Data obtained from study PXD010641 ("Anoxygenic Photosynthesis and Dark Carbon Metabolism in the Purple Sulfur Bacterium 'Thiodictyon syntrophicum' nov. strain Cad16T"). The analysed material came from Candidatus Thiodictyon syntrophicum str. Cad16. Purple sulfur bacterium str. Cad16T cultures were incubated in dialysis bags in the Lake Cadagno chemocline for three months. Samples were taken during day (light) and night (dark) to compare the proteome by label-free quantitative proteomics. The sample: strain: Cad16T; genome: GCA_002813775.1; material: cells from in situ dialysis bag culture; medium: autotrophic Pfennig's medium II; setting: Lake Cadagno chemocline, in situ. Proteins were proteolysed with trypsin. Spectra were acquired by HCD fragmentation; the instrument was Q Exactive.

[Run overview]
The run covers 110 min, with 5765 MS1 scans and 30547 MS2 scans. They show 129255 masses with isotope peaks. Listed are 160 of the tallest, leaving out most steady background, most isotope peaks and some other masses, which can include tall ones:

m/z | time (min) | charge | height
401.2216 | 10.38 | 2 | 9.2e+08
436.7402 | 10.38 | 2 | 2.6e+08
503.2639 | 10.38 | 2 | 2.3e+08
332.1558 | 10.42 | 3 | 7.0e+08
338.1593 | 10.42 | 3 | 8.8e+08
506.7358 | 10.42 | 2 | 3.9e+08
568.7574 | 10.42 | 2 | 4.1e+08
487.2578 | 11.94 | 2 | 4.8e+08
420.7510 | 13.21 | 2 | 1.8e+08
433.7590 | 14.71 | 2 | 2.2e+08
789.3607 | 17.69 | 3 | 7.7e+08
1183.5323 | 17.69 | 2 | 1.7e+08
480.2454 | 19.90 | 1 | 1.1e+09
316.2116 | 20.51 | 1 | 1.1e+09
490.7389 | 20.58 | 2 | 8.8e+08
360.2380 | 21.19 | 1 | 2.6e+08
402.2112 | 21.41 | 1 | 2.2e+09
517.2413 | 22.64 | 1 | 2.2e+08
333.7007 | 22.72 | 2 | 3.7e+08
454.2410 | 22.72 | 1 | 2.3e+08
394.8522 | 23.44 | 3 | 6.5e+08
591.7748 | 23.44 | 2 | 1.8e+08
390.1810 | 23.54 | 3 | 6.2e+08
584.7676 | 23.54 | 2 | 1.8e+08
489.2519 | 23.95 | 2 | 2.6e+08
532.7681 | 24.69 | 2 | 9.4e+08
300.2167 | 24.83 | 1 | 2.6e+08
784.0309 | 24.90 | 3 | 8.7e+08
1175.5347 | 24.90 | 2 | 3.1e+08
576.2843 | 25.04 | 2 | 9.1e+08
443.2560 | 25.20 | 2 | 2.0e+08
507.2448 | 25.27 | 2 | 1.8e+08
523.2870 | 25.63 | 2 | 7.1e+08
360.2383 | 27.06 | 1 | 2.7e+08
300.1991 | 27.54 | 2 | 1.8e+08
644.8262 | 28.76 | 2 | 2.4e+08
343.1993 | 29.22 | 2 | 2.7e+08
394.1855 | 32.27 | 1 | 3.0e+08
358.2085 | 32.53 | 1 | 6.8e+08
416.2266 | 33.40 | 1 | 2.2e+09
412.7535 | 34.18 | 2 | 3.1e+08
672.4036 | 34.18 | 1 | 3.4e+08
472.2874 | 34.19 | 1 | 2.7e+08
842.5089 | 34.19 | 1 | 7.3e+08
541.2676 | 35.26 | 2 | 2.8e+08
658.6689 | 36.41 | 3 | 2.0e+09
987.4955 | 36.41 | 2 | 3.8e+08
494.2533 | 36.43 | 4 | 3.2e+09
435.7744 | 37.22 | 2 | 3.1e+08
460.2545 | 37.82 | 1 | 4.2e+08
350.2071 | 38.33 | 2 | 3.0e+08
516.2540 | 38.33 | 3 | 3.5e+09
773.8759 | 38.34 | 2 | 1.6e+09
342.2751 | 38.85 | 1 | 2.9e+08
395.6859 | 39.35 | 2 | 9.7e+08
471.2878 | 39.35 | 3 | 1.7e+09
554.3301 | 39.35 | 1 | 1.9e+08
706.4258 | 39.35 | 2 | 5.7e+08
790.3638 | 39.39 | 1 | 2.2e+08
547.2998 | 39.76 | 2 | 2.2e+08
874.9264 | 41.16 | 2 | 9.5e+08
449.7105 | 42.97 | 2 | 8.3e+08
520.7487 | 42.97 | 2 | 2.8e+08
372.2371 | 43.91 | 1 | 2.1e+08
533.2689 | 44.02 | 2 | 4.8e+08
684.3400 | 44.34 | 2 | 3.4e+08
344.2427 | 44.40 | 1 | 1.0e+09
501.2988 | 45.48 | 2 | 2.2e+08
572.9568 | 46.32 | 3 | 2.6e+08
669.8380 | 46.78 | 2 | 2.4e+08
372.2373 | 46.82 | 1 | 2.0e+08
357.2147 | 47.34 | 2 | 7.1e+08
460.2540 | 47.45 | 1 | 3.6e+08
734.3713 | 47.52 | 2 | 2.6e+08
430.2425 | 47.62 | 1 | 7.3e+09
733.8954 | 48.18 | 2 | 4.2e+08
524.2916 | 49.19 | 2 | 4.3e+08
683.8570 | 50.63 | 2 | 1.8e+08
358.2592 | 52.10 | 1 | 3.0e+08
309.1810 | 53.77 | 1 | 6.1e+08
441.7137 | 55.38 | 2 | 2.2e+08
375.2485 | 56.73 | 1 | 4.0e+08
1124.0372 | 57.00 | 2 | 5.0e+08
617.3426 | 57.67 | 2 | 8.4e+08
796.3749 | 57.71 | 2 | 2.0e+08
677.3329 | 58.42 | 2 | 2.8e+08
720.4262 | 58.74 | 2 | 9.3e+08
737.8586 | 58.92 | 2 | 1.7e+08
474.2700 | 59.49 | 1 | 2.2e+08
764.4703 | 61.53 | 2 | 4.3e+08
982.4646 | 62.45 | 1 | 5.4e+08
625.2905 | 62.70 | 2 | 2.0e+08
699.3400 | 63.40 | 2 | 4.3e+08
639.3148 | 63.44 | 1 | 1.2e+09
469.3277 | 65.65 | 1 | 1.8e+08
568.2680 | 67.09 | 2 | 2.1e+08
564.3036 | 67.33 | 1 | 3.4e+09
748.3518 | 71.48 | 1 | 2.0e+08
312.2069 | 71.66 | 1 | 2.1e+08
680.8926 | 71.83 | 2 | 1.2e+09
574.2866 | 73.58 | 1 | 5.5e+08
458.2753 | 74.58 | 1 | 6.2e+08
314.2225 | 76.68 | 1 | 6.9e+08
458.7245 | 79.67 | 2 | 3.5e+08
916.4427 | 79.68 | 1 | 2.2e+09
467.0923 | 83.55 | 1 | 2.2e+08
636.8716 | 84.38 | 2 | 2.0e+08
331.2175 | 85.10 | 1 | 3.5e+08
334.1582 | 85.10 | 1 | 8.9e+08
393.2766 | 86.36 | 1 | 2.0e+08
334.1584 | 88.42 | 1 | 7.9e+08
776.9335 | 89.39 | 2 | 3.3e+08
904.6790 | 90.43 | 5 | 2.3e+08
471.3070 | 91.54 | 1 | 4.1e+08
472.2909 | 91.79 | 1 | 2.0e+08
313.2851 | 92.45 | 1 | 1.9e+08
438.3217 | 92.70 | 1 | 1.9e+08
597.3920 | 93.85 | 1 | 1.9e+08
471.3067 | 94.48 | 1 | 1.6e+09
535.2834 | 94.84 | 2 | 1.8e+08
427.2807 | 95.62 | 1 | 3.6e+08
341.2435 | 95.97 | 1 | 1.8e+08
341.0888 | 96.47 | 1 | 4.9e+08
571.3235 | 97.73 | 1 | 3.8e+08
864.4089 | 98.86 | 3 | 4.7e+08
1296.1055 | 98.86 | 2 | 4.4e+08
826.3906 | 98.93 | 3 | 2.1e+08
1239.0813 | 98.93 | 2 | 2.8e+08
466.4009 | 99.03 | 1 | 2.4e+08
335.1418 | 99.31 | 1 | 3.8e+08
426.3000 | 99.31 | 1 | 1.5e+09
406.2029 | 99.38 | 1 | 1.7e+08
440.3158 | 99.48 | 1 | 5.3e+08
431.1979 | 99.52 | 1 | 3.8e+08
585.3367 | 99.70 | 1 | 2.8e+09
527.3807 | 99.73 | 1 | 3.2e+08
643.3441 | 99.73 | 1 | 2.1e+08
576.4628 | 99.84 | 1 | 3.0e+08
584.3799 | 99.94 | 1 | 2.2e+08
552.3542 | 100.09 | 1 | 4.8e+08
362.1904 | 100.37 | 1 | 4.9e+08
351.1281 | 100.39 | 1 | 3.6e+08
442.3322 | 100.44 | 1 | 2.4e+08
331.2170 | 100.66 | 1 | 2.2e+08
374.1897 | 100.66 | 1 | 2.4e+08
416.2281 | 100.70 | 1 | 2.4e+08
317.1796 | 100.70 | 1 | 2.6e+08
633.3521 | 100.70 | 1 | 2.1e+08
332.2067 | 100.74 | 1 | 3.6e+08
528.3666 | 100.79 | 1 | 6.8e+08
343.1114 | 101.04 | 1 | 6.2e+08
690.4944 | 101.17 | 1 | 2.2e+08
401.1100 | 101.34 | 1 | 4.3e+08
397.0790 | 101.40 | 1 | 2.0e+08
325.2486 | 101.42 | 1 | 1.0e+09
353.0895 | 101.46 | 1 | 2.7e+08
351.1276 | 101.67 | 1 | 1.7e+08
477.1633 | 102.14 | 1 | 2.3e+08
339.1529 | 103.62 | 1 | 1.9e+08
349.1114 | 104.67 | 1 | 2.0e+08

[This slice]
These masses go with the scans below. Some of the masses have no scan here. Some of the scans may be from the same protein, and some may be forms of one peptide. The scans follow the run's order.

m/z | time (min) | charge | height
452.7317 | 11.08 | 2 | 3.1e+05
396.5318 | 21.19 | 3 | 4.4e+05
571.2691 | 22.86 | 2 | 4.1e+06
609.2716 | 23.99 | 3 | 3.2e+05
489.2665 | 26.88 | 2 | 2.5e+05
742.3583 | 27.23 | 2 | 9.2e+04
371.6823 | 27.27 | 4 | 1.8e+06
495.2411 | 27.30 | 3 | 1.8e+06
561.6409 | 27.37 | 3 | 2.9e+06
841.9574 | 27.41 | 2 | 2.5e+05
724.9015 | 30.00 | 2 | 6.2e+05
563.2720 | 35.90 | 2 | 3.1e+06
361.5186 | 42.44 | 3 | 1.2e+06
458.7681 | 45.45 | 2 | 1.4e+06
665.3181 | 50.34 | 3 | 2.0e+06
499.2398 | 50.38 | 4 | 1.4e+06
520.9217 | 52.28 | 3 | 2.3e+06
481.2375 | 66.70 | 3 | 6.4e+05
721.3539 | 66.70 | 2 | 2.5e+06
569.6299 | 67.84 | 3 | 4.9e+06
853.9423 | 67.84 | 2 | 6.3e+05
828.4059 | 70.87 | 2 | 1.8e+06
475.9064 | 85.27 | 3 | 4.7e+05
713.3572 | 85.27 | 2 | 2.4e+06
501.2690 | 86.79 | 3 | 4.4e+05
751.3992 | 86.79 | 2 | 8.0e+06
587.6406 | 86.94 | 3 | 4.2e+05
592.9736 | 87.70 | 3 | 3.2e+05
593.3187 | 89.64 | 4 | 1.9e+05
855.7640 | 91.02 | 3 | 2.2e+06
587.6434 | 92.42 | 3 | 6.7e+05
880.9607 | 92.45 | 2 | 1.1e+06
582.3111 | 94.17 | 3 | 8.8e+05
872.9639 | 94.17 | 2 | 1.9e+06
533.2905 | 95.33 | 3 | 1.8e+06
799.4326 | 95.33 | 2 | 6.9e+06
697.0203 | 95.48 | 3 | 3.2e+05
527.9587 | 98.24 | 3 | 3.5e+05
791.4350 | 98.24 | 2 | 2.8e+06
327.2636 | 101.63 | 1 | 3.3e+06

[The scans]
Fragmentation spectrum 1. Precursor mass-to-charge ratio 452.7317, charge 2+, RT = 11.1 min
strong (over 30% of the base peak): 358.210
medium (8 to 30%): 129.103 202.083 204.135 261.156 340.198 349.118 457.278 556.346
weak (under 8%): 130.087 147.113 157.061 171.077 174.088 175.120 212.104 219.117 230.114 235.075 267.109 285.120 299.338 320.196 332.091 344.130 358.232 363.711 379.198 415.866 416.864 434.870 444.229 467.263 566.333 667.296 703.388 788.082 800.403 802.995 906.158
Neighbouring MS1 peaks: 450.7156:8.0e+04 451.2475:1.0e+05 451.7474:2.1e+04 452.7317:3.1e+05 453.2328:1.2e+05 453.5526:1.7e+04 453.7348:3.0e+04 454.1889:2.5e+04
Potential peptides: {"NSM[Oxidation]VVPGGK": "confident"}
Matched peaks:
147.113	y_1
204.135	y_2
261.156	y_3
358.210	y_4
457.278	y_5
556.346	y_6
703.388	y_7
202.083	b_2
349.118	b_3
129.103	y_1-H2O
130.087	y_1-NH3
340.198	y_4-H2O
285.120	b_3-CH4SO
332.091	b_3-NH3
174.088	a_2
212.104	internal PGG
235.075	internal SM[Oxidation]

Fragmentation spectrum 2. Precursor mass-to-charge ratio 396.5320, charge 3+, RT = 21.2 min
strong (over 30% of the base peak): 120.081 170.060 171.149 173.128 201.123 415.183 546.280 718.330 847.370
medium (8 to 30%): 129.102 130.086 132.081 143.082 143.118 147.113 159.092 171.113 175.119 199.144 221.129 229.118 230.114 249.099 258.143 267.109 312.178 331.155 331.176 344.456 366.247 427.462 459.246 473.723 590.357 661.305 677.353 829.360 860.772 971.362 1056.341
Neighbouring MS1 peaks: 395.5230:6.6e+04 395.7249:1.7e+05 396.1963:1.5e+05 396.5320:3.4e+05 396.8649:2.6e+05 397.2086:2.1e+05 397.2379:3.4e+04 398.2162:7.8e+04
Potential peptides: {"AAVVEGDSFHR": "confident"}
Matched peaks:
175.119	y_1
312.178	y_2
459.246	y_3
546.280	y_4
661.305	y_5
331.155	y_5^2
718.330	y_6
847.370	y_7
473.723	y_8^2
143.082	b_2
829.360	y_7-H2O
415.183	y_7-H2O^2
143.118	internal AV-CO
171.113	internal AV
171.149	internal VV-CO
199.144	internal VV
201.123	internal VE-CO
229.118	internal VE
120.081	immonium F

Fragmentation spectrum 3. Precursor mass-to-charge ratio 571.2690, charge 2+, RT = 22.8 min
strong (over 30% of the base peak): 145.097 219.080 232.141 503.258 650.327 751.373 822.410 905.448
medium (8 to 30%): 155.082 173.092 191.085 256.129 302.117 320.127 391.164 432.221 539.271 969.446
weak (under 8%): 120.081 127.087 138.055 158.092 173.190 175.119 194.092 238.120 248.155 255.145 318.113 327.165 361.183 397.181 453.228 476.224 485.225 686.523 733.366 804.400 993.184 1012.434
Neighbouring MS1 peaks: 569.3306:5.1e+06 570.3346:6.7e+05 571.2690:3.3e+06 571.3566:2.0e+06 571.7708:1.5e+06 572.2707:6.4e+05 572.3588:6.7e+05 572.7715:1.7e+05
Potential peptides: {"TAM[Oxidation]ATFAAEGR": "confident"}
Matched peaks:
175.119	y_1
232.141	y_2
361.183	y_3
432.221	y_4
503.258	y_5
650.327	y_6
751.373	y_7
822.410	y_8
969.446	y_9
485.225	y_9^2
173.092	b_2
320.127	b_3
391.164	b_4
158.092	y_1-NH3
733.366	y_7-H2O
804.400	y_8-H2O
905.448	y_9-CH4SO
453.228	y_9-CH4SO^2
476.224	y_9-H2O^2
155.082	b_2-H2O
256.129	b_3-CH4SO
302.117	b_3-H2O
327.165	b_4-CH4SO
145.097	a_2
539.271	parent-CH4SO^2
191.085	internal AM[Oxidation]-CO
219.080	internal AM[Oxidation]
120.081	immonium F

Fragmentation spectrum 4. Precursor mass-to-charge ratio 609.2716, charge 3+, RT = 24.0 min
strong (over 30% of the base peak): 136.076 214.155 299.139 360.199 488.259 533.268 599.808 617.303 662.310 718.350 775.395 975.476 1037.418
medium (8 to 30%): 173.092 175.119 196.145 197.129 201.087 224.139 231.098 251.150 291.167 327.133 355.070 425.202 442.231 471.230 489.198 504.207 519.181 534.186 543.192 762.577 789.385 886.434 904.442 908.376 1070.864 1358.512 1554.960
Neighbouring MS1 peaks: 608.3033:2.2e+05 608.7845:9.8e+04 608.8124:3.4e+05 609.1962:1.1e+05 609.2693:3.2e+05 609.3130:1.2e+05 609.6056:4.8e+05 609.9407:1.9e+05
Potential peptides: {"YYIHSDEEATEQNAR": "confident"}
Matched peaks:
175.119	y_1
360.199	y_3
488.259	y_4
617.303	y_5
718.350	y_6
789.385	y_7
327.133	b_2
908.376	b_7
1037.418	b_8
471.230	y_4-NH3
299.139	a_2
173.092	internal AT
201.087	internal EA
231.098	internal TE
251.150	internal IH
136.076	immonium Y
Looks chimeric with: QIAELENQSGK (2+, m/z 608.81): y_3 291.167, b_4 442.231, y_5 533.268, y_6 662.310, y_7 775.395, y_8 904.442, y_9 975.476

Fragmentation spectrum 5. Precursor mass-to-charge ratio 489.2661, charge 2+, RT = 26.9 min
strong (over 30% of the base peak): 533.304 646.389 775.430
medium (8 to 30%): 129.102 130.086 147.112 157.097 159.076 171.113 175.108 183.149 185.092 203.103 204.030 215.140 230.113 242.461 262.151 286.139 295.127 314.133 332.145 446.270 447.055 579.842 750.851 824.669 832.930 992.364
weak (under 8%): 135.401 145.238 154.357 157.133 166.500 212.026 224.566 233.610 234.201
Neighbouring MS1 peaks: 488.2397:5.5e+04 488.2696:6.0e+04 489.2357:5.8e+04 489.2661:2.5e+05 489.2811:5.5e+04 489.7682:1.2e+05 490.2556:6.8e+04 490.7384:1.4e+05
Potential peptides: {"TTEISAISR": "confident"}
Matched peaks:
262.151	y_2
446.270	y_4
533.304	y_5
646.389	y_6
775.430	y_7
203.103	b_2
332.145	b_3
185.092	b_2-H2O
314.133	b_3-H2O
175.108	a_2
159.076	internal SA

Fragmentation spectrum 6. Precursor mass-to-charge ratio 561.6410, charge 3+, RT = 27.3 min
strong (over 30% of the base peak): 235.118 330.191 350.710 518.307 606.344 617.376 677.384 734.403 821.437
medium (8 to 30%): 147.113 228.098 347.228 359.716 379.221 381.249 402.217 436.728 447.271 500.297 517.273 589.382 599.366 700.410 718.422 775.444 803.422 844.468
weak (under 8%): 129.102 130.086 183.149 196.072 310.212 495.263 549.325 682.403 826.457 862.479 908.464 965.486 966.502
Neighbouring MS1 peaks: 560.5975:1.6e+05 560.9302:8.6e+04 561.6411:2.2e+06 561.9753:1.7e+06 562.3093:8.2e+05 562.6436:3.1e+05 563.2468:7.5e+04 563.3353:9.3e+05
Potential peptides: {"HPIVAVTGSSGAGTTTVK": "confident"}
Matched peaks:
147.113	y_1
347.228	y_3
549.325	y_5
606.344	y_6
677.384	y_7
734.403	y_8
821.437	y_9
908.464	y_10
965.486	y_11
235.118	b_2
447.271	b_4
518.307	b_5
617.376	b_6
718.422	b_7
359.716	b_7^2
775.444	b_8
862.479	b_9
129.102	y_1-H2O
130.086	y_1-NH3
803.422	y_9-H2O
402.217	y_9-H2O^2
330.191	b_3-H2O
500.297	b_5-H2O
599.366	b_6-H2O
700.410	b_7-H2O
350.710	b_7-H2O^2
379.221	b_8-H2O^2
844.468	b_9-H2O
589.382	a_6
310.212	internal PIV
381.249	internal PIVA

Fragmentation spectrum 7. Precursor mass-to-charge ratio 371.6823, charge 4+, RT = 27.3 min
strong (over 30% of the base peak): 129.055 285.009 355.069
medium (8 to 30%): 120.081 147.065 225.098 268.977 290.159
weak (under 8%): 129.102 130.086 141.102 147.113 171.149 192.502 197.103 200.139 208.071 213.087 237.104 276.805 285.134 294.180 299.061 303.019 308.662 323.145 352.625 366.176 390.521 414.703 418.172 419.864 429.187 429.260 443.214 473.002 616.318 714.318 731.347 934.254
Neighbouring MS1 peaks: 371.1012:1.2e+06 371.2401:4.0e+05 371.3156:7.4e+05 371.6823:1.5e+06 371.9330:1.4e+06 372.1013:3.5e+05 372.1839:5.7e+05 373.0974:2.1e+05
Potential peptides: {"NLSHFGPDANHFK": "fairly confident"}
Matched peaks:
147.113	y_1
294.180	y_2
616.318	y_5
308.662	y_5^2
731.347	y_6
366.176	y_6^2
414.703	y_7^2
276.805	y_7^3
443.214	y_8^2
390.521	y_10^3
129.102	y_1-H2O
130.086	y_1-NH3
714.318	y_6-NH3
200.139	a_2
120.081	immonium F

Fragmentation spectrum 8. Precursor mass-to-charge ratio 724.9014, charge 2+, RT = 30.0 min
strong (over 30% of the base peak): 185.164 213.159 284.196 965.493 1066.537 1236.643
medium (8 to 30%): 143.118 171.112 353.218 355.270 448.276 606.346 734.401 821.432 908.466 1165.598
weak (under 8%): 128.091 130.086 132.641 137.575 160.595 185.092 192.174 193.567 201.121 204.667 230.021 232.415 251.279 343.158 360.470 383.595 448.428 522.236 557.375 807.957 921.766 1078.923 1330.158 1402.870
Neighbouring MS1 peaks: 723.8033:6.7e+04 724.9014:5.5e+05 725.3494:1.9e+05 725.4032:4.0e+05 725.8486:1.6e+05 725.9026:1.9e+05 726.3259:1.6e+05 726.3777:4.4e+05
Relative to scan 6, the neutral mass is about 234.11 Da lighter. Shared peaks include scan 6's y_6, y_8, y_9, y_10 and y_11. Shifted by that mass: that scan's b_4 to 213.159 (b_2 here), b_5 to 284.196 (b_3 here).
Potential peptides: {"IVAVTGSSGAGTTTVK": "confident"}
Matched peaks:
448.276	y_4
606.346	y_6
734.401	y_8
821.432	y_9
908.466	y_10
965.493	y_11
1066.537	y_12
1165.598	y_13
1236.643	y_14
213.159	b_2
284.196	b_3
130.086	y_1-NH3
185.164	a_2
143.118	internal VA-CO
171.112	internal VA
201.121	internal VT

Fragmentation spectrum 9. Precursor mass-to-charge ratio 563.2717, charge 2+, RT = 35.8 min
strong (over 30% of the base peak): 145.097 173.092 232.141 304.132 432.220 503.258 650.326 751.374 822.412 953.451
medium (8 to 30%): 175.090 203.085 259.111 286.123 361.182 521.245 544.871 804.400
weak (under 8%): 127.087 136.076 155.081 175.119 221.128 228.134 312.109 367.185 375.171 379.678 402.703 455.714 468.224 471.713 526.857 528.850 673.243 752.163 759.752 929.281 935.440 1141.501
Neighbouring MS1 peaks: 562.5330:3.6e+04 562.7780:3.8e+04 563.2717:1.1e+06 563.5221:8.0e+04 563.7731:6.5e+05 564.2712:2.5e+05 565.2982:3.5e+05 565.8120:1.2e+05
Against scan 3, the neutral mass is about 15.99 Da lighter. The peaks in common include scan 3's y_1, y_2, y_3, y_4, y_5, y_6, y_7 and y_8. Moved by the same mass: that scan's b_3 to 304.132, b_4 to 375.171, y_9 to 953.451.
Potential peptides: {"TAMATFAAEGR": "confident"}
Matched peaks:
175.119	y_1
232.141	y_2
361.182	y_3
432.220	y_4
503.258	y_5
650.326	y_6
751.374	y_7
822.412	y_8
953.451	y_9
173.092	b_2
304.132	b_3
375.171	b_4
367.185	y_7-H2O^2
804.400	y_8-H2O
402.703	y_8-H2O^2
935.440	y_9-H2O
468.224	y_9-H2O^2
155.081	b_2-H2O
286.123	b_3-H2O
145.097	a_2
175.090	internal AM-CO
203.085	internal AM

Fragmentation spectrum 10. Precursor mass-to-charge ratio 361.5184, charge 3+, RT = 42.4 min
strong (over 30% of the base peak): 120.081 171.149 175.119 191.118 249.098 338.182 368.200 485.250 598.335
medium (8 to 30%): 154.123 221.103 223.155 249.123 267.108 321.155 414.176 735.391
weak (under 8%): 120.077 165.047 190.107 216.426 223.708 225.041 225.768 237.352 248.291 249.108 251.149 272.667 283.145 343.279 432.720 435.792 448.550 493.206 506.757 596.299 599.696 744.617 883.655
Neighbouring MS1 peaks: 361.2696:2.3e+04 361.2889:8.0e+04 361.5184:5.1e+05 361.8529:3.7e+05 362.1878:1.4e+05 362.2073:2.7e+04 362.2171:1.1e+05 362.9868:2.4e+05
Potential peptides: {"AFEHIFYR": "confident"}
Matched peaks:
175.119	y_1
338.182	y_2
485.250	y_3
598.335	y_4
735.391	y_5
368.200	y_5^2
432.720	y_6^2
321.155	y_2-NH3
191.118	a_2
223.155	internal HI-CO
249.098	internal EH-H2O
251.149	internal HI
267.108	internal EH
414.176	internal FEH
120.081	immonium F

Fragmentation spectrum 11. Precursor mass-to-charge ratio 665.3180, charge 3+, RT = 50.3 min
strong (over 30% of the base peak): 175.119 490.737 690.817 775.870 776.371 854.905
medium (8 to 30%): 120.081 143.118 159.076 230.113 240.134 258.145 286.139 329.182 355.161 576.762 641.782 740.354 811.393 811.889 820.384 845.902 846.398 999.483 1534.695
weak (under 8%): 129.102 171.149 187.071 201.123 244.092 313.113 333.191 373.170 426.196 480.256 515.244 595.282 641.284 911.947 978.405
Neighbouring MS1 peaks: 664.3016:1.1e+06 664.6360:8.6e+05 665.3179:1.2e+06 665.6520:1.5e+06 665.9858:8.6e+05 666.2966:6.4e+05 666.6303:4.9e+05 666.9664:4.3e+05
Potential peptides: {"DGISAAVVEGDSFHRYDR": "confident"}
Matched peaks:
175.119	y_1
490.737	y_7^2
576.762	y_9^2
641.284	y_10^2
690.817	y_11^2
740.354	y_12^2
775.870	y_13^2
811.393	y_14^2
854.905	y_15^2
286.139	b_3
373.170	b_4
515.244	b_6
845.902	y_15-H2O^2
846.398	y_15-NH3^2
355.161	b_4-H2O
426.196	b_5-H2O
258.145	a_3
159.076	internal SA
187.071	internal EG
201.123	internal IS
230.113	internal SAA
329.182	internal GISA
120.081	immonium F
641.782	y_10^2 isotope
776.371	y_13^2 isotope
811.889	y_14^2 isotope

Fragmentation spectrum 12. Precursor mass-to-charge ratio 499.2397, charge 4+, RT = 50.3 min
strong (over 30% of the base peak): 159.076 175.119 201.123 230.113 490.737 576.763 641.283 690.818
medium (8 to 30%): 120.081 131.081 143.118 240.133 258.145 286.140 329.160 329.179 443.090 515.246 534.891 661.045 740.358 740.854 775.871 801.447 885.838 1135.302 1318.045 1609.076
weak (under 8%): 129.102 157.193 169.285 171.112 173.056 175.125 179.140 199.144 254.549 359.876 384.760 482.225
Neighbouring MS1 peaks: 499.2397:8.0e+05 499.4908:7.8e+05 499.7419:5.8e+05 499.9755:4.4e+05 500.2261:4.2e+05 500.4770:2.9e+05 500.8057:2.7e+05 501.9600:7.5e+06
Same neutral mass as scan 11, at another charge and at about the same time. Recurring here: scan 11's b_6, y_1, y_7^2, y_9^2, y_10^2, y_11^2, y_12^2 and y_13^2.
Potential peptides: {"DGISAAVVEGDSFHRYDR": "confident"}
Matched peaks:
175.119	y_1
490.737	y_7^2
576.763	y_9^2
641.283	y_10^2
690.818	y_11^2
740.358	y_12^2
775.871	y_13^2
173.056	b_2
286.140	b_3
515.246	b_6
482.225	y_7-NH3^2
258.145	a_3
131.081	internal SA-CO
143.118	internal GI-CO
159.076	internal SA
171.112	internal GI
199.144	internal VV
201.123	internal IS
230.113	internal SAA
329.179	internal GISA
120.081	immonium F
740.854	y_12^2 isotope

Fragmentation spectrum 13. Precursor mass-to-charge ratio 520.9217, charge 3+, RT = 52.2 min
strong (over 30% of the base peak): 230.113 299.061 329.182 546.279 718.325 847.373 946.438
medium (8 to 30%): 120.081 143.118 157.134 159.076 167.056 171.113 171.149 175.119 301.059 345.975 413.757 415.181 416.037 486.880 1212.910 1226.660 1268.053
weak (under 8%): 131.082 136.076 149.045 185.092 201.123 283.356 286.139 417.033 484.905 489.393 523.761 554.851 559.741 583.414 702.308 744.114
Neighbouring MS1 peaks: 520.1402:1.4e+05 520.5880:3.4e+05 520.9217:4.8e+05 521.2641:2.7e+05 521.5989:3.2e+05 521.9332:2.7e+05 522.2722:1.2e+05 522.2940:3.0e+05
Potential peptides: {"DGISAAVVEGDSFHR selected as M+1": "fairly confident"}
Matched peaks:
175.119	y_1
546.279	y_4
718.325	y_6
847.373	y_7
946.438	y_8
286.139	b_3
415.181	y_7-H2O^2
230.113	internal SAA
329.182	internal GISA
120.081	immonium F

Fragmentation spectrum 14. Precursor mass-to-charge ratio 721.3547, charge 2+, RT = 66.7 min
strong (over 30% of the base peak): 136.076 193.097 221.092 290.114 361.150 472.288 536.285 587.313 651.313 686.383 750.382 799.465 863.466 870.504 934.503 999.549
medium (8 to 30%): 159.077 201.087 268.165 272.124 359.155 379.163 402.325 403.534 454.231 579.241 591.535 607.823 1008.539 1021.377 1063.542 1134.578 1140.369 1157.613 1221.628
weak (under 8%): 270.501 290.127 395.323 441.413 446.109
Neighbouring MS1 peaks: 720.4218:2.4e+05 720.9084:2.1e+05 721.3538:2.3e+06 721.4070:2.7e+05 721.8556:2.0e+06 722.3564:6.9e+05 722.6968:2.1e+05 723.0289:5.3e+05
Potential peptides: {"GYSAEAIVDTIM[Oxidation]R": "confident"}
Matched peaks:
536.285	y_4
651.313	y_5
750.382	y_6
863.466	y_7
934.503	y_8
1063.542	y_9
1134.578	y_10
221.092	b_2
379.163	b_4
579.241	b_6
472.288	y_4-CH4SO
587.313	y_5-CH4SO
686.383	y_6-CH4SO
799.465	y_7-CH4SO
870.504	y_8-CH4SO
999.549	y_9-CH4SO
1157.613	y_11-CH4SO
290.114	b_3-H2O
361.150	b_4-H2O
193.097	a_2
159.077	internal SA
201.087	internal AE
272.124	internal AEA
359.155	internal SAEA
136.076	immonium Y

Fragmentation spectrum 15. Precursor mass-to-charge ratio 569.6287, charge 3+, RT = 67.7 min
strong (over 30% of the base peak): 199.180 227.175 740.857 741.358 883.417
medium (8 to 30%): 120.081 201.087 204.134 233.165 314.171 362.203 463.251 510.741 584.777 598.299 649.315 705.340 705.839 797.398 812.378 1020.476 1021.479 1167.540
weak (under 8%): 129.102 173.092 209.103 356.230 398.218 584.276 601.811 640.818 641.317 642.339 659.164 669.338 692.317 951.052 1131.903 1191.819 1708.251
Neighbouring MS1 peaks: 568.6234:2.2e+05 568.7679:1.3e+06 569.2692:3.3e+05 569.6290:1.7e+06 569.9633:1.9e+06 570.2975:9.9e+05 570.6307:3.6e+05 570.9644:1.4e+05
Potential peptides: {"LLAELFHAYGETGTGK": "confident"}
Matched peaks:
204.134	y_2
362.203	y_4
463.251	y_5
649.315	y_7
812.378	y_8
883.417	y_9
1020.476	y_10
510.741	y_10^2
1167.540	y_11
584.276	y_11^2
640.818	y_12^2
705.340	y_13^2
740.857	y_14^2
797.398	y_15^2
227.175	b_2
129.102	y_1-H2O
173.092	y_4-NH3^2
199.180	a_2
201.087	internal AE
209.103	internal HA
314.171	internal LAE
398.218	internal LFH
120.081	immonium F
641.317	y_12^2 isotope
705.839	y_13^2 isotope
741.358	y_14^2 isotope
1021.479	y_10 isotope

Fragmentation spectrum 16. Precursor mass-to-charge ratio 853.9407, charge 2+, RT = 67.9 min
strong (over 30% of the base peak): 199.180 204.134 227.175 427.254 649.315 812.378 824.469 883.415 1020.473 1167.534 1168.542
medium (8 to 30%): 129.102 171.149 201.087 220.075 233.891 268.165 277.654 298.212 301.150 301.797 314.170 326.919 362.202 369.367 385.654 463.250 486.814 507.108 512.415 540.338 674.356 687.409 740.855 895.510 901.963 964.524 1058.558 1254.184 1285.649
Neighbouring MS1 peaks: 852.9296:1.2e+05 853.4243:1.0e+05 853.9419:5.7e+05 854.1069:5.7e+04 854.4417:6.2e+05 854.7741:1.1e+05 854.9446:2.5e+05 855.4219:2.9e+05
The same neutral mass as scan 15, in a different charge state and at about the same time. The peaks in common include that scan's y_4, y_5, y_7, y_8, y_9, y_10, y_11 and y_14^2.
Potential peptides: {"LLAELFHAYGETGTGK": "confident"}
Matched peaks:
204.134	y_2
362.202	y_4
463.250	y_5
649.315	y_7
812.378	y_8
883.415	y_9
1020.473	y_10
1167.534	y_11
740.855	y_14^2
227.175	b_2
298.212	b_3
427.254	b_4
540.338	b_5
687.409	b_6
824.469	b_7
895.510	b_8
1058.558	b_9
129.102	y_1-H2O
199.180	a_2
201.087	internal AE
314.170	internal LAE
1168.542	y_11 isotope

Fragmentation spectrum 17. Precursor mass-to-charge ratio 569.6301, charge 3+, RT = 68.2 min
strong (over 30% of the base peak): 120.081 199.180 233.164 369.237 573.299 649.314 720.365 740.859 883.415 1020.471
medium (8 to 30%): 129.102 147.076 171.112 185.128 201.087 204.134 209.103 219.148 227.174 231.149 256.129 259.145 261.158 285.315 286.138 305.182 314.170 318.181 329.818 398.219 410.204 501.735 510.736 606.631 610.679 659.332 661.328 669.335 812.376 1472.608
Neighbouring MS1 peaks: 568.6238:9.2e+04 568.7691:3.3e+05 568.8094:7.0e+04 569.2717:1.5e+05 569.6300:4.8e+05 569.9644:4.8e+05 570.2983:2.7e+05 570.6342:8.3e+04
Same neutral mass as scan 16, at another charge and at about the same time. Shared peaks include that scan's b_2, y_2, y_7, y_8, y_9, y_10 and y_14^2.
Potential peptides: {"LLAELFHAYGETGTGK": "fairly confident"}
Matched peaks:
204.134	y_2
305.182	y_3
649.314	y_7
812.376	y_8
883.415	y_9
1020.471	y_10
510.736	y_10^2
740.859	y_14^2
227.174	b_2
129.102	y_1-H2O
501.735	y_10-H2O^2
199.180	a_2
185.128	internal LA
201.087	internal AE
209.103	internal HA
233.164	internal LF-CO
261.158	internal LF
314.170	internal LAE
398.219	internal LFH
120.081	immonium F

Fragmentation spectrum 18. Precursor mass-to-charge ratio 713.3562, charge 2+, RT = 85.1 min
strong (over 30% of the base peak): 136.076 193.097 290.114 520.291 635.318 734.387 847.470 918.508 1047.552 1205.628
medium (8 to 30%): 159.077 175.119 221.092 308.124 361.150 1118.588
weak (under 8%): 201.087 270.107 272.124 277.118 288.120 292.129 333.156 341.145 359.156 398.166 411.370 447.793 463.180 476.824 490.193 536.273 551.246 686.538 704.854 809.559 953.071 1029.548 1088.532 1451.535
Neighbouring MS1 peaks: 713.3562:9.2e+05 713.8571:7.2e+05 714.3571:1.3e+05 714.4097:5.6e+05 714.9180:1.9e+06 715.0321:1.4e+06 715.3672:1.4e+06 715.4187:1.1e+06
Relative to scan 14, this peptide measures about 16.00 Da lighter. Recurring here: scan 14's b_2. Moved by the same mass: that scan's y_4 to 520.291, y_5 to 635.318, y_6 to 734.387, y_7 to 847.470, y_8 to 918.508.
Potential peptides: {"GYSAEAIVDTIMR": "confident"}
Matched peaks:
175.119	y_1
520.291	y_4
635.318	y_5
734.387	y_6
847.470	y_7
918.508	y_8
1047.552	y_9
1118.588	y_10
1205.628	y_11
221.092	b_2
308.124	b_3
1029.548	y_9-H2O
290.114	b_3-H2O
361.150	b_4-H2O
490.193	b_5-H2O
193.097	a_2
159.077	internal SA
201.087	internal AE
270.107	internal SAE-H2O
272.124	internal AEA
288.120	internal SAE
359.156	internal SAEA
136.076	immonium Y

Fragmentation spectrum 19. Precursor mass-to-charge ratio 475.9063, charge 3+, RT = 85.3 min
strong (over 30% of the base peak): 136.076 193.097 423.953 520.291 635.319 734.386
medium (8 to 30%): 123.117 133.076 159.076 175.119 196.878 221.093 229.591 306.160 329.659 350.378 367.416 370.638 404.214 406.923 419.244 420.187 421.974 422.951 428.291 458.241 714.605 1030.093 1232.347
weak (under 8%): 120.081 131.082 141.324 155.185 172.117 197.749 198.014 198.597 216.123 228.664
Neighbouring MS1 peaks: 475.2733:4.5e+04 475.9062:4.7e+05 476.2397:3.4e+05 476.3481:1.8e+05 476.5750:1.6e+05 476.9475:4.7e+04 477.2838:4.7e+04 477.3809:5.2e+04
The same neutral mass as scan 18, in a different charge state and at about the same time. Shared peaks include scan 18's b_2, y_1, y_4, y_5 and y_6.
Potential peptides: {"GYSAEAIVDTIMR": "confident"}
Matched peaks:
175.119	y_1
306.160	y_2
419.244	y_3
520.291	y_4
635.319	y_5
734.386	y_6
221.093	b_2
193.097	a_2
131.082	internal SA-CO
159.076	internal SA
136.076	immonium Y

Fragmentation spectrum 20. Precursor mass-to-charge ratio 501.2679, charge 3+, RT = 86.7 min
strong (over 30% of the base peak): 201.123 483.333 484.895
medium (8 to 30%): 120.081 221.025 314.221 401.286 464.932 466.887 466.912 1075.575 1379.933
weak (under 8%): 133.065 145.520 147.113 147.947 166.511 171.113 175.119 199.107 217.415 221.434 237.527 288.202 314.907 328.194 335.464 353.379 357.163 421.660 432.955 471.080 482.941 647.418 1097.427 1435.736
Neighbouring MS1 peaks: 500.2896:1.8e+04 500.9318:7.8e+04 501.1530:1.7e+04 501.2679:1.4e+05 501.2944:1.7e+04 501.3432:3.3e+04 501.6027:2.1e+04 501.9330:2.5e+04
Potential peptides: {"DIPTPDESFVIIR": "fairly confident"}
Matched peaks:
175.119	y_1
288.202	y_2
401.286	y_3
647.418	y_5
1075.575	y_9
201.123	a_2
120.081	immonium F

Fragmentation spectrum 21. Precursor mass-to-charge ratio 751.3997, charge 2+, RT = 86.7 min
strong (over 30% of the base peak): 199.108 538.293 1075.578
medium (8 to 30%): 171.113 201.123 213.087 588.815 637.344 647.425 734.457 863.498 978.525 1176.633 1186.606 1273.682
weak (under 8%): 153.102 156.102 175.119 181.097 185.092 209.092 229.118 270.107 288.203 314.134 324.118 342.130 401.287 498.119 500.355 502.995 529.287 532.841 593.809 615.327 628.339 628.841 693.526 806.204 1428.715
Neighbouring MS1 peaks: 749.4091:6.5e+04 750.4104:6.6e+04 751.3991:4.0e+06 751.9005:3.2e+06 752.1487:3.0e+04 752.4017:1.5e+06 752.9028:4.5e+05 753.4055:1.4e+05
Same neutral mass as scan 20, at another charge and at about the same time. Shared peaks include scan 20's y_1, y_2, y_3, y_5 and y_9.
Potential peptides: {"DIPTPDESFVIIR": "confident"}
Matched peaks:
175.119	y_1
288.203	y_2
401.287	y_3
500.355	y_4
647.425	y_5
734.457	y_6
863.498	y_7
978.525	y_8
1075.578	y_9
538.293	y_9^2
1176.633	y_10
588.815	y_10^2
1273.682	y_11
637.344	y_11^2
229.118	b_2
529.287	y_9-H2O^2
628.339	y_11-H2O^2
201.123	a_2
171.113	internal PT-CO
181.097	internal PT-H2O
185.092	internal PD-CO
199.108	internal PT
213.087	internal PD
314.134	internal TPD
324.118	internal PDE-H2O
342.130	internal PDE
628.841	y_11-H2O^2 isotope

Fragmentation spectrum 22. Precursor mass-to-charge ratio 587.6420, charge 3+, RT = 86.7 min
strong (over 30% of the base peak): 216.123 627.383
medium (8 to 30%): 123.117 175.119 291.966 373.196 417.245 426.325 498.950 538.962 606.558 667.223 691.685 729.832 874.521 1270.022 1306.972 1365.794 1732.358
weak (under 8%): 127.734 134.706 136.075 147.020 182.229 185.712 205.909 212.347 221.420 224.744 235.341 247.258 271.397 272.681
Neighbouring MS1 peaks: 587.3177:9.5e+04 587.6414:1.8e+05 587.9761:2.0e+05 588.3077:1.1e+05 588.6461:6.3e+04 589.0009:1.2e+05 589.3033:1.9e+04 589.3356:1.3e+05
Potential peptides: {"MGM[Oxidation]AMEIILQPIIER": "doubtful", "MGMAM[Oxidation]EIILQPIIER": "doubtful", "M[Oxidation]GMAMEIILQPIIER": "doubtful"}
Matched peaks for the leading candidate:
175.119	y_1
417.245	y_3
627.383	y_5
667.223	b_6

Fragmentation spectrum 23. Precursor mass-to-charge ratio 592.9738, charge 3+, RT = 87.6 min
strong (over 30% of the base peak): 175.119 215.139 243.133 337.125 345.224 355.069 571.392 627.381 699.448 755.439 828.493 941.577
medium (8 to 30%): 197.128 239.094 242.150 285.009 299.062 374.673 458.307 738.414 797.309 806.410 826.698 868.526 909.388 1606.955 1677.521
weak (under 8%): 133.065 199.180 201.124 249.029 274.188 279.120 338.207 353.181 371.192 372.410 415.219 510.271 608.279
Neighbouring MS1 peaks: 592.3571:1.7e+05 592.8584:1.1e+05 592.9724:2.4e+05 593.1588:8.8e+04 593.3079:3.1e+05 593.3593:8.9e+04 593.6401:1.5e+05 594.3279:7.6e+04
Potential peptides: {"MGM[Oxidation]AM[Oxidation]EIILQPIIER": "tentative", "M[Oxidation]GMAM[Oxidation]EIILQPIIER": "doubtful", "M[Oxidation]GM[Oxidation]AMEIILQPIIER": "doubtful"}
Matched peaks for the leading candidate:
175.119	y_1
627.381	y_5
755.439	y_6
868.526	y_7
909.388	b_8
738.414	y_6-NH3

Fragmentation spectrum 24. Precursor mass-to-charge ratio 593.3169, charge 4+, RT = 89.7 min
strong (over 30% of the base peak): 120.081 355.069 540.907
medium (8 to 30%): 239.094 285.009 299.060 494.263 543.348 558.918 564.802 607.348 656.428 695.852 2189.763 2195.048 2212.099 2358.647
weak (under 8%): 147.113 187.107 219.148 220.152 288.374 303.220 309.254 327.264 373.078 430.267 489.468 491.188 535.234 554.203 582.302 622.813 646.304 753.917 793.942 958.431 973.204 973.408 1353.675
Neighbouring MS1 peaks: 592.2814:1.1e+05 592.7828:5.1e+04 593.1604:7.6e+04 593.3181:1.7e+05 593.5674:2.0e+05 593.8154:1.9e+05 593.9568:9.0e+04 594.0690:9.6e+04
Potential peptides: {"FREPDKLEIDFPYLLSM[Oxidation]IK": "fairly confident"}
Matched peaks:
147.113	y_1
494.263	y_4
607.348	y_5
564.802	b_9^2
695.852	b_11^2
430.267	y_4-CH4SO
543.348	y_5-CH4SO
120.081	immonium F

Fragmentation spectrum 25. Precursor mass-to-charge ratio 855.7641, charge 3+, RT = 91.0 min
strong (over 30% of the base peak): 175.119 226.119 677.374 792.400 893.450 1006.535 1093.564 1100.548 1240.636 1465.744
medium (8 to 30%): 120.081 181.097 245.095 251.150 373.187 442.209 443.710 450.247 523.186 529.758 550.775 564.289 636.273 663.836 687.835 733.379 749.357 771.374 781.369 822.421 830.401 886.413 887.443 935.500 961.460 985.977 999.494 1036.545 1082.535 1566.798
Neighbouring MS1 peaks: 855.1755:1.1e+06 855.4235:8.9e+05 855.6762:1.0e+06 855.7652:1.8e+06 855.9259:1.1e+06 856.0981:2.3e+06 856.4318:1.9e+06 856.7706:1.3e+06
Potential peptides: {"M[Oxidation]PDYILHITPQFSLTDINFQR": "confident"}
Matched peaks:
175.119	y_1
450.247	y_3
564.289	y_4
677.374	y_5
792.400	y_6
893.450	y_7
1006.535	y_8
1093.564	y_9
1240.636	y_10
1465.744	y_12
733.379	y_12^2
1566.798	y_13
245.095	b_2
523.186	b_4
636.273	b_5
749.357	b_6
886.413	b_7
443.710	b_7^2
999.494	b_8
1100.548	b_9
550.775	b_9^2
887.443	b_15^2
181.097	b_2-CH4SO
822.421	b_7-CH4SO
935.500	b_8-CH4SO
1036.545	b_9-CH4SO
1082.535	b_9-H2O
771.374	b_13-H2O^2
226.119	internal PQ
251.150	internal LH
373.187	internal PQF
120.081	immonium F

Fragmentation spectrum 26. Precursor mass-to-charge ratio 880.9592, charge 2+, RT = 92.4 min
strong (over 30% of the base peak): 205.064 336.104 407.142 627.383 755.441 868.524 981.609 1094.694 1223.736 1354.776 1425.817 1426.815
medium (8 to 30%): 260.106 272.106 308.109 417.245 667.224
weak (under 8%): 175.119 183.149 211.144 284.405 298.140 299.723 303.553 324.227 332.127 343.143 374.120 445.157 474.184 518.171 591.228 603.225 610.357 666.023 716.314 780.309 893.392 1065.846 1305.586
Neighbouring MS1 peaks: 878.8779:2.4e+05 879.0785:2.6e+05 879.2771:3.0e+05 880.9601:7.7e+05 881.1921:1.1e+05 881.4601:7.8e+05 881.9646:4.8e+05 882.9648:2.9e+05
Potential peptides: {"M[Oxidation]GMAMEIILQPIIER": "fairly confident"}
Matched peaks:
175.119	y_1
417.245	y_3
627.383	y_5
755.441	y_6
868.524	y_7
981.609	y_8
1094.694	y_9
1223.736	y_10
1354.776	y_11
1425.817	y_12
205.064	b_2
336.104	b_3
407.142	b_4
667.224	b_6
780.309	b_7
893.392	b_8
610.357	y_5-NH3
272.106	b_3-CH4SO
343.143	b_4-CH4SO
474.184	b_5-CH4SO
603.225	b_6-CH4SO
716.314	b_7-CH4SO
308.109	a_3
183.149	internal PI-CO
211.144	internal PI
260.106	internal GMA
324.227	internal PII
332.127	internal AME
1426.815	y_12 isotope

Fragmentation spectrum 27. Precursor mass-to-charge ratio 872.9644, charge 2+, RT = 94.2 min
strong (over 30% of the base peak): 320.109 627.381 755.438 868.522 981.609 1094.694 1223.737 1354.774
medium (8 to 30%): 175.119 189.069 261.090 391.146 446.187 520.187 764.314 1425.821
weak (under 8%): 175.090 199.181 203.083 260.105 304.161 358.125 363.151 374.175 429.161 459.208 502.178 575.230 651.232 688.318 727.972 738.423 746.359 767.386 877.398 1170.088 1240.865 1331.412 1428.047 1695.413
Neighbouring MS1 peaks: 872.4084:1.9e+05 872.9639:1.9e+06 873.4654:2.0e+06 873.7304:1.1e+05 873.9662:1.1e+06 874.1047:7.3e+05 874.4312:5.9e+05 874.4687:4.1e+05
Relative to scan 26, this peptide measures about 15.99 Da lighter. The peaks in common include scan 26's y_5, y_6, y_7, y_8, y_9, y_10, y_11 and y_12. Moved by the same mass: scan 26's b_2 to 189.069, b_3 to 320.109, b_4 to 391.146, b_6 to 651.232, b_7 to 764.314.
Potential peptides: {"MGMAMEIILQPIIER": "confident"}
Matched peaks:
175.119	y_1
304.161	y_2
627.381	y_5
755.438	y_6
868.522	y_7
981.609	y_8
1094.694	y_9
1223.737	y_10
1354.774	y_11
1425.821	y_12
189.069	b_2
320.109	b_3
391.146	b_4
651.232	b_6
764.314	b_7
877.398	b_8
363.151	a_4
175.090	internal MA-CO
203.083	internal MA
260.105	internal GMA
261.090	internal ME
374.175	internal MEI

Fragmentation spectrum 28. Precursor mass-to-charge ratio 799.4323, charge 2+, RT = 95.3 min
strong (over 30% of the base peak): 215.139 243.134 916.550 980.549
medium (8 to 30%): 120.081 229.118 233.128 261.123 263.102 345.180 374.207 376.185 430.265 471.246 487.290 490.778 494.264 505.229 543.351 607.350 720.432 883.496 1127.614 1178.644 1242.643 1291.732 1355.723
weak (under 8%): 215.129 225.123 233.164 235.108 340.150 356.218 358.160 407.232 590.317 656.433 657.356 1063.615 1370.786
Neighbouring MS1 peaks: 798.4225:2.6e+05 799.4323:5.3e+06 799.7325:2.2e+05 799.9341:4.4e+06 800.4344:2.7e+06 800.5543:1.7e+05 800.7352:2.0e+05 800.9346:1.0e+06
Potential peptides: {"LEIDFPYLLSM[Oxidation]IK": "confident"}
Matched peaks:
407.232	y_3
494.264	y_4
607.350	y_5
720.432	y_6
883.496	y_7
980.549	y_8
490.778	y_8^2
1127.614	y_9
1242.643	y_10
1355.723	y_11
243.134	b_2
356.218	b_3
471.246	b_4
430.265	y_4-CH4SO
543.351	y_5-CH4SO
590.317	y_5-NH3
656.433	y_6-CH4SO
916.550	y_8-CH4SO
1063.615	y_9-CH4SO
1178.644	y_10-CH4SO
1291.732	y_11-CH4SO
225.123	b_2-H2O
215.139	a_2
229.118	internal ID
233.128	internal PY-CO
235.108	internal DF-CO
261.123	internal PY
263.102	internal DF
340.150	internal EID-H2O
358.160	internal EID
374.207	internal PYL
376.185	internal IDF
487.290	internal PYLL
505.229	internal EIDF
120.081	immonium F

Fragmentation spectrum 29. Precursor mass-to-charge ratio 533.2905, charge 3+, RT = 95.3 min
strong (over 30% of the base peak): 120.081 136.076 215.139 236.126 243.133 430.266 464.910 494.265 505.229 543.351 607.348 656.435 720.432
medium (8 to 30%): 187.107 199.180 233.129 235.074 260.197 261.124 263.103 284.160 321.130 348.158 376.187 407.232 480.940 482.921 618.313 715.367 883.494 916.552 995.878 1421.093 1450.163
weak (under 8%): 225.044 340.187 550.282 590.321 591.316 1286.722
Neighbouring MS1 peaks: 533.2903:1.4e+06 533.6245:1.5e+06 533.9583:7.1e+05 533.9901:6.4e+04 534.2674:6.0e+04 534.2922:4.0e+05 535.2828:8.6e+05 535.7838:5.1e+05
Same neutral mass as scan 28, at another charge and at about the same time. The peaks in common include that scan's b_2, y_3, y_4, y_5, y_6 and y_7.
Potential peptides: {"LEIDFPYLLSM[Oxidation]IK": "confident"}
Matched peaks:
260.197	y_2
407.232	y_3
494.265	y_4
607.348	y_5
720.432	y_6
883.494	y_7
243.133	b_2
618.313	b_5
715.367	b_6
430.266	y_4-CH4SO
543.351	y_5-CH4SO
590.321	y_5-NH3
656.435	y_6-CH4SO
916.552	y_8-CH4SO
215.139	a_2
233.129	internal PY-CO
235.074	internal SM[Oxidation]
261.124	internal PY
263.103	internal DF
348.158	internal LSM[Oxidation]
376.187	internal IDF
505.229	internal EIDF
120.081	immonium F
136.076	immonium Y

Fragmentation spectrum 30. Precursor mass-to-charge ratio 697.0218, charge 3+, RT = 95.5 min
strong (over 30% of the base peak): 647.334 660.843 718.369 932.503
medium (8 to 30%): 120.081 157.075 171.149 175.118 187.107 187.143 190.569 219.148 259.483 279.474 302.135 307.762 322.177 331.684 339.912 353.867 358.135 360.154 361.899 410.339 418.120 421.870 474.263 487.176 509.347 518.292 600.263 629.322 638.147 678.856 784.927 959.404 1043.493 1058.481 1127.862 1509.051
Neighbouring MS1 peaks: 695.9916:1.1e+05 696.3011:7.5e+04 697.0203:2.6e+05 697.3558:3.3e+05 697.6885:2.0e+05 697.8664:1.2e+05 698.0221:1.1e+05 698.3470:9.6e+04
Potential peptides: {"LAGDDQPFDVVTLAETLER": "fairly confident"}
Matched peaks:
175.118	y_1
518.292	y_4
647.334	y_5
718.369	y_6
932.503	y_8
600.263	b_6
959.404	b_9
1058.481	b_10
629.322	y_5-H2O
302.135	internal AET
360.154	internal PFD
120.081	immonium F

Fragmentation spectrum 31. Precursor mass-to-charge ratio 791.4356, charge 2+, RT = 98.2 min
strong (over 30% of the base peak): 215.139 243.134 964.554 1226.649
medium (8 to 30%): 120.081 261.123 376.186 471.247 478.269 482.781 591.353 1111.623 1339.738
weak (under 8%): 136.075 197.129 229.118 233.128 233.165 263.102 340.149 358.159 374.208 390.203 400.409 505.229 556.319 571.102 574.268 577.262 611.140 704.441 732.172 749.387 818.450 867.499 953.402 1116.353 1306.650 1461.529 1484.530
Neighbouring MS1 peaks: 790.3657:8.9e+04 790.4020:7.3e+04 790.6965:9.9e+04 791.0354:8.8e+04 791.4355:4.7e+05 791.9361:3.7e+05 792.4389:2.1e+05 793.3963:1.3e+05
Compared with scan 29, the neutral mass is about 15.99 Da lighter. The peaks in common include scan 29's b_2. Shifted by that mass: that scan's y_4 to 478.269, y_5 to 591.353, y_6 to 704.441, y_7 to 867.499.
Potential peptides: {"LEIDFPYLLSMIK": "confident"}
Matched peaks:
478.269	y_4
591.353	y_5
704.441	y_6
867.499	y_7
964.554	y_8
482.781	y_8^2
1111.623	y_9
556.319	y_9^2
1226.649	y_10
1339.738	y_11
243.134	b_2
471.247	b_4
374.208	y_3-NH3
215.139	a_2
229.118	internal ID
233.128	internal PY-CO
261.123	internal PY
263.102	internal DF
340.149	internal EID-H2O
358.159	internal EID
376.186	internal IDF
505.229	internal EIDF
120.081	immonium F
136.075	immonium Y

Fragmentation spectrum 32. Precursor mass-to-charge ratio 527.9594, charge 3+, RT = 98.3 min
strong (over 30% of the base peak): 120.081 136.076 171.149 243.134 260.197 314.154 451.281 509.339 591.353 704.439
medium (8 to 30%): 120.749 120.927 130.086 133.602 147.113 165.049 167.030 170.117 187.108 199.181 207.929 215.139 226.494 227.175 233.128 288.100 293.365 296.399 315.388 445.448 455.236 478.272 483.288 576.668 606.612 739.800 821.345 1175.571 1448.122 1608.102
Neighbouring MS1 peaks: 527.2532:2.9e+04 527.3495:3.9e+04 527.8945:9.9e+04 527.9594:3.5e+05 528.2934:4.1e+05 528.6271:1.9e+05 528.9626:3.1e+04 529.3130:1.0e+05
Same neutral mass as scan 31, in a different charge state and at about the same time. Recurring here: scan 31's b_2, y_4, y_5 and y_6.
Potential peptides: {"LEIDFPYLLSMIK": "confident"}
Matched peaks:
147.113	y_1
260.197	y_2
478.272	y_4
591.353	y_5
704.439	y_6
243.134	b_2
130.086	y_1-NH3
215.139	a_2
120.081	immonium F
136.076	immonium Y

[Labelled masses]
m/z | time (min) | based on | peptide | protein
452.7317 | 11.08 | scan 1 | NSM[Oxidation]VVPGGK | Phosphoribulokinase (A0A2K8UAD2)
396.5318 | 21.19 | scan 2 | AAVVEGDSFHR | Phosphoribulokinase (A0A2K8UAD2)
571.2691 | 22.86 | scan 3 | TAM[Oxidation]ATFAAEGR | Phosphoribulokinase (A0A2K8UAD2)
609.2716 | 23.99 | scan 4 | YYIHSDEEATEQNAR | Phosphoribulokinase (A0A2K8UAD2)
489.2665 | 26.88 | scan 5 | TTEISAISR | Replicative DNA helicase (A0A2K8UIC8)
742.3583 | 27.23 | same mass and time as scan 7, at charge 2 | NLSHFGPDANHFK | Phosphoribulokinase (A0A2K8UAD2)
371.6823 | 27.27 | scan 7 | NLSHFGPDANHFK | Phosphoribulokinase (A0A2K8UAD2)
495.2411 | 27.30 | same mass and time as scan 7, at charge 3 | NLSHFGPDANHFK | Phosphoribulokinase (A0A2K8UAD2)
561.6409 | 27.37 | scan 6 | HPIVAVTGSSGAGTTTVK | Phosphoribulokinase (A0A2K8UAD2)
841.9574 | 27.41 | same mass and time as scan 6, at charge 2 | HPIVAVTGSSGAGTTTVK | Phosphoribulokinase (A0A2K8UAD2)
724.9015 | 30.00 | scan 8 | IVAVTGSSGAGTTTVK | Phosphoribulokinase (A0A2K8UAD2)
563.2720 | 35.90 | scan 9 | TAMATFAAEGR | Phosphoribulokinase (A0A2K8UAD2)
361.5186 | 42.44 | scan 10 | AFEHIFYR | Phosphoribulokinase (A0A2K8UAD2)
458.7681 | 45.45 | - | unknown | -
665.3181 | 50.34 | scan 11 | DGISAAVVEGDSFHRYDR | Phosphoribulokinase (A0A2K8UAD2)
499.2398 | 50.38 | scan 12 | DGISAAVVEGDSFHRYDR | Phosphoribulokinase (A0A2K8UAD2)
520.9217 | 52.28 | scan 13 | DGISAAVVEGDSFHR selected as M+1 | Phosphoribulokinase (A0A2K8UAD2)
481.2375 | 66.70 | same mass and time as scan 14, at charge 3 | GYSAEAIVDTIM[Oxidation]R | Phosphoribulokinase (A0A2K8UAD2)
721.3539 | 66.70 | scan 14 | GYSAEAIVDTIM[Oxidation]R | Phosphoribulokinase (A0A2K8UAD2)
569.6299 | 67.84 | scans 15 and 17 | LLAELFHAYGETGTGK | Phosphoribulokinase (A0A2K8UAD2)
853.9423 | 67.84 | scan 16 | LLAELFHAYGETGTGK | Phosphoribulokinase (A0A2K8UAD2)
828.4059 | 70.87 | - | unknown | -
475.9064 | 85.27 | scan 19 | GYSAEAIVDTIMR | Phosphoribulokinase (A0A2K8UAD2)
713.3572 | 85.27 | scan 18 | GYSAEAIVDTIMR | Phosphoribulokinase (A0A2K8UAD2)
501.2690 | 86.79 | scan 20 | DIPTPDESFVIIR | Phosphoribulokinase (A0A2K8UAD2)
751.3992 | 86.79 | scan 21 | DIPTPDESFVIIR | Phosphoribulokinase (A0A2K8UAD2)
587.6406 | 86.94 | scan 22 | MGM[Oxidation]AMEIILQPIIER (site uncertain) | Phosphoribulokinase (A0A2K8UAD2)
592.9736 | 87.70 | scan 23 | MGM[Oxidation]AM[Oxidation]EIILQPIIER (site uncertain) | Phosphoribulokinase (A0A2K8UAD2)
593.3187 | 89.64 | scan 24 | FREPDKLEIDFPYLLSM[Oxidation]IK | Phosphoribulokinase (A0A2K8UAD2)
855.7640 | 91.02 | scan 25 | M[Oxidation]PDYILHITPQFSLTDINFQR | Phosphoribulokinase (A0A2K8UAD2)
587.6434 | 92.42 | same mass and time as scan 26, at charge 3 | M[Oxidation]GMAMEIILQPIIER | Phosphoribulokinase (A0A2K8UAD2)
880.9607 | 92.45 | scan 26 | M[Oxidation]GMAMEIILQPIIER | Phosphoribulokinase (A0A2K8UAD2)
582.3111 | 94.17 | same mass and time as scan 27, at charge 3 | MGMAMEIILQPIIER | Phosphoribulokinase (A0A2K8UAD2)
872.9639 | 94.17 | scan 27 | MGMAMEIILQPIIER | Phosphoribulokinase (A0A2K8UAD2)
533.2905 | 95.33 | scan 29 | LEIDFPYLLSM[Oxidation]IK | Phosphoribulokinase (A0A2K8UAD2)
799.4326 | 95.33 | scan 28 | LEIDFPYLLSM[Oxidation]IK | Phosphoribulokinase (A0A2K8UAD2)
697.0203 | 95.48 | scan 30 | LAGDDQPFDVVTLAETLER | Replicative DNA helicase (A0A2K8UIC8)
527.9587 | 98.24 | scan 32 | LEIDFPYLLSMIK | Phosphoribulokinase (A0A2K8UAD2)
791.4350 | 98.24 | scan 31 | LEIDFPYLLSMIK | Phosphoribulokinase (A0A2K8UAD2)
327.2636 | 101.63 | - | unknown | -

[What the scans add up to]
- Scans 1, 2, 3, 4, 6, 7, 8, 9, 10, 11, 12, 13, 14, 15, 16, 17, 18, 19, 20, 21, 22, 23, 24, 25, 26, 27, 28, 29, 31 and 32: 17 peptides of Phosphoribulokinase (THSYN_17395, A0A2K8UAD2, Candidatus Thiodictyon). These scans cover residues 5-22, 24-49, 54-93, 96-110, 179-191, 193-213, 227-258 and 266-289 of its 296 residues.
- Scans 5 and 30: 2 peptides of Replicative DNA helicase (THSYN_22865, A0A2K8UIC8, Candidatus Thiodictyon). These scans cover residues 55-73 and 665-673 of its 780 residues.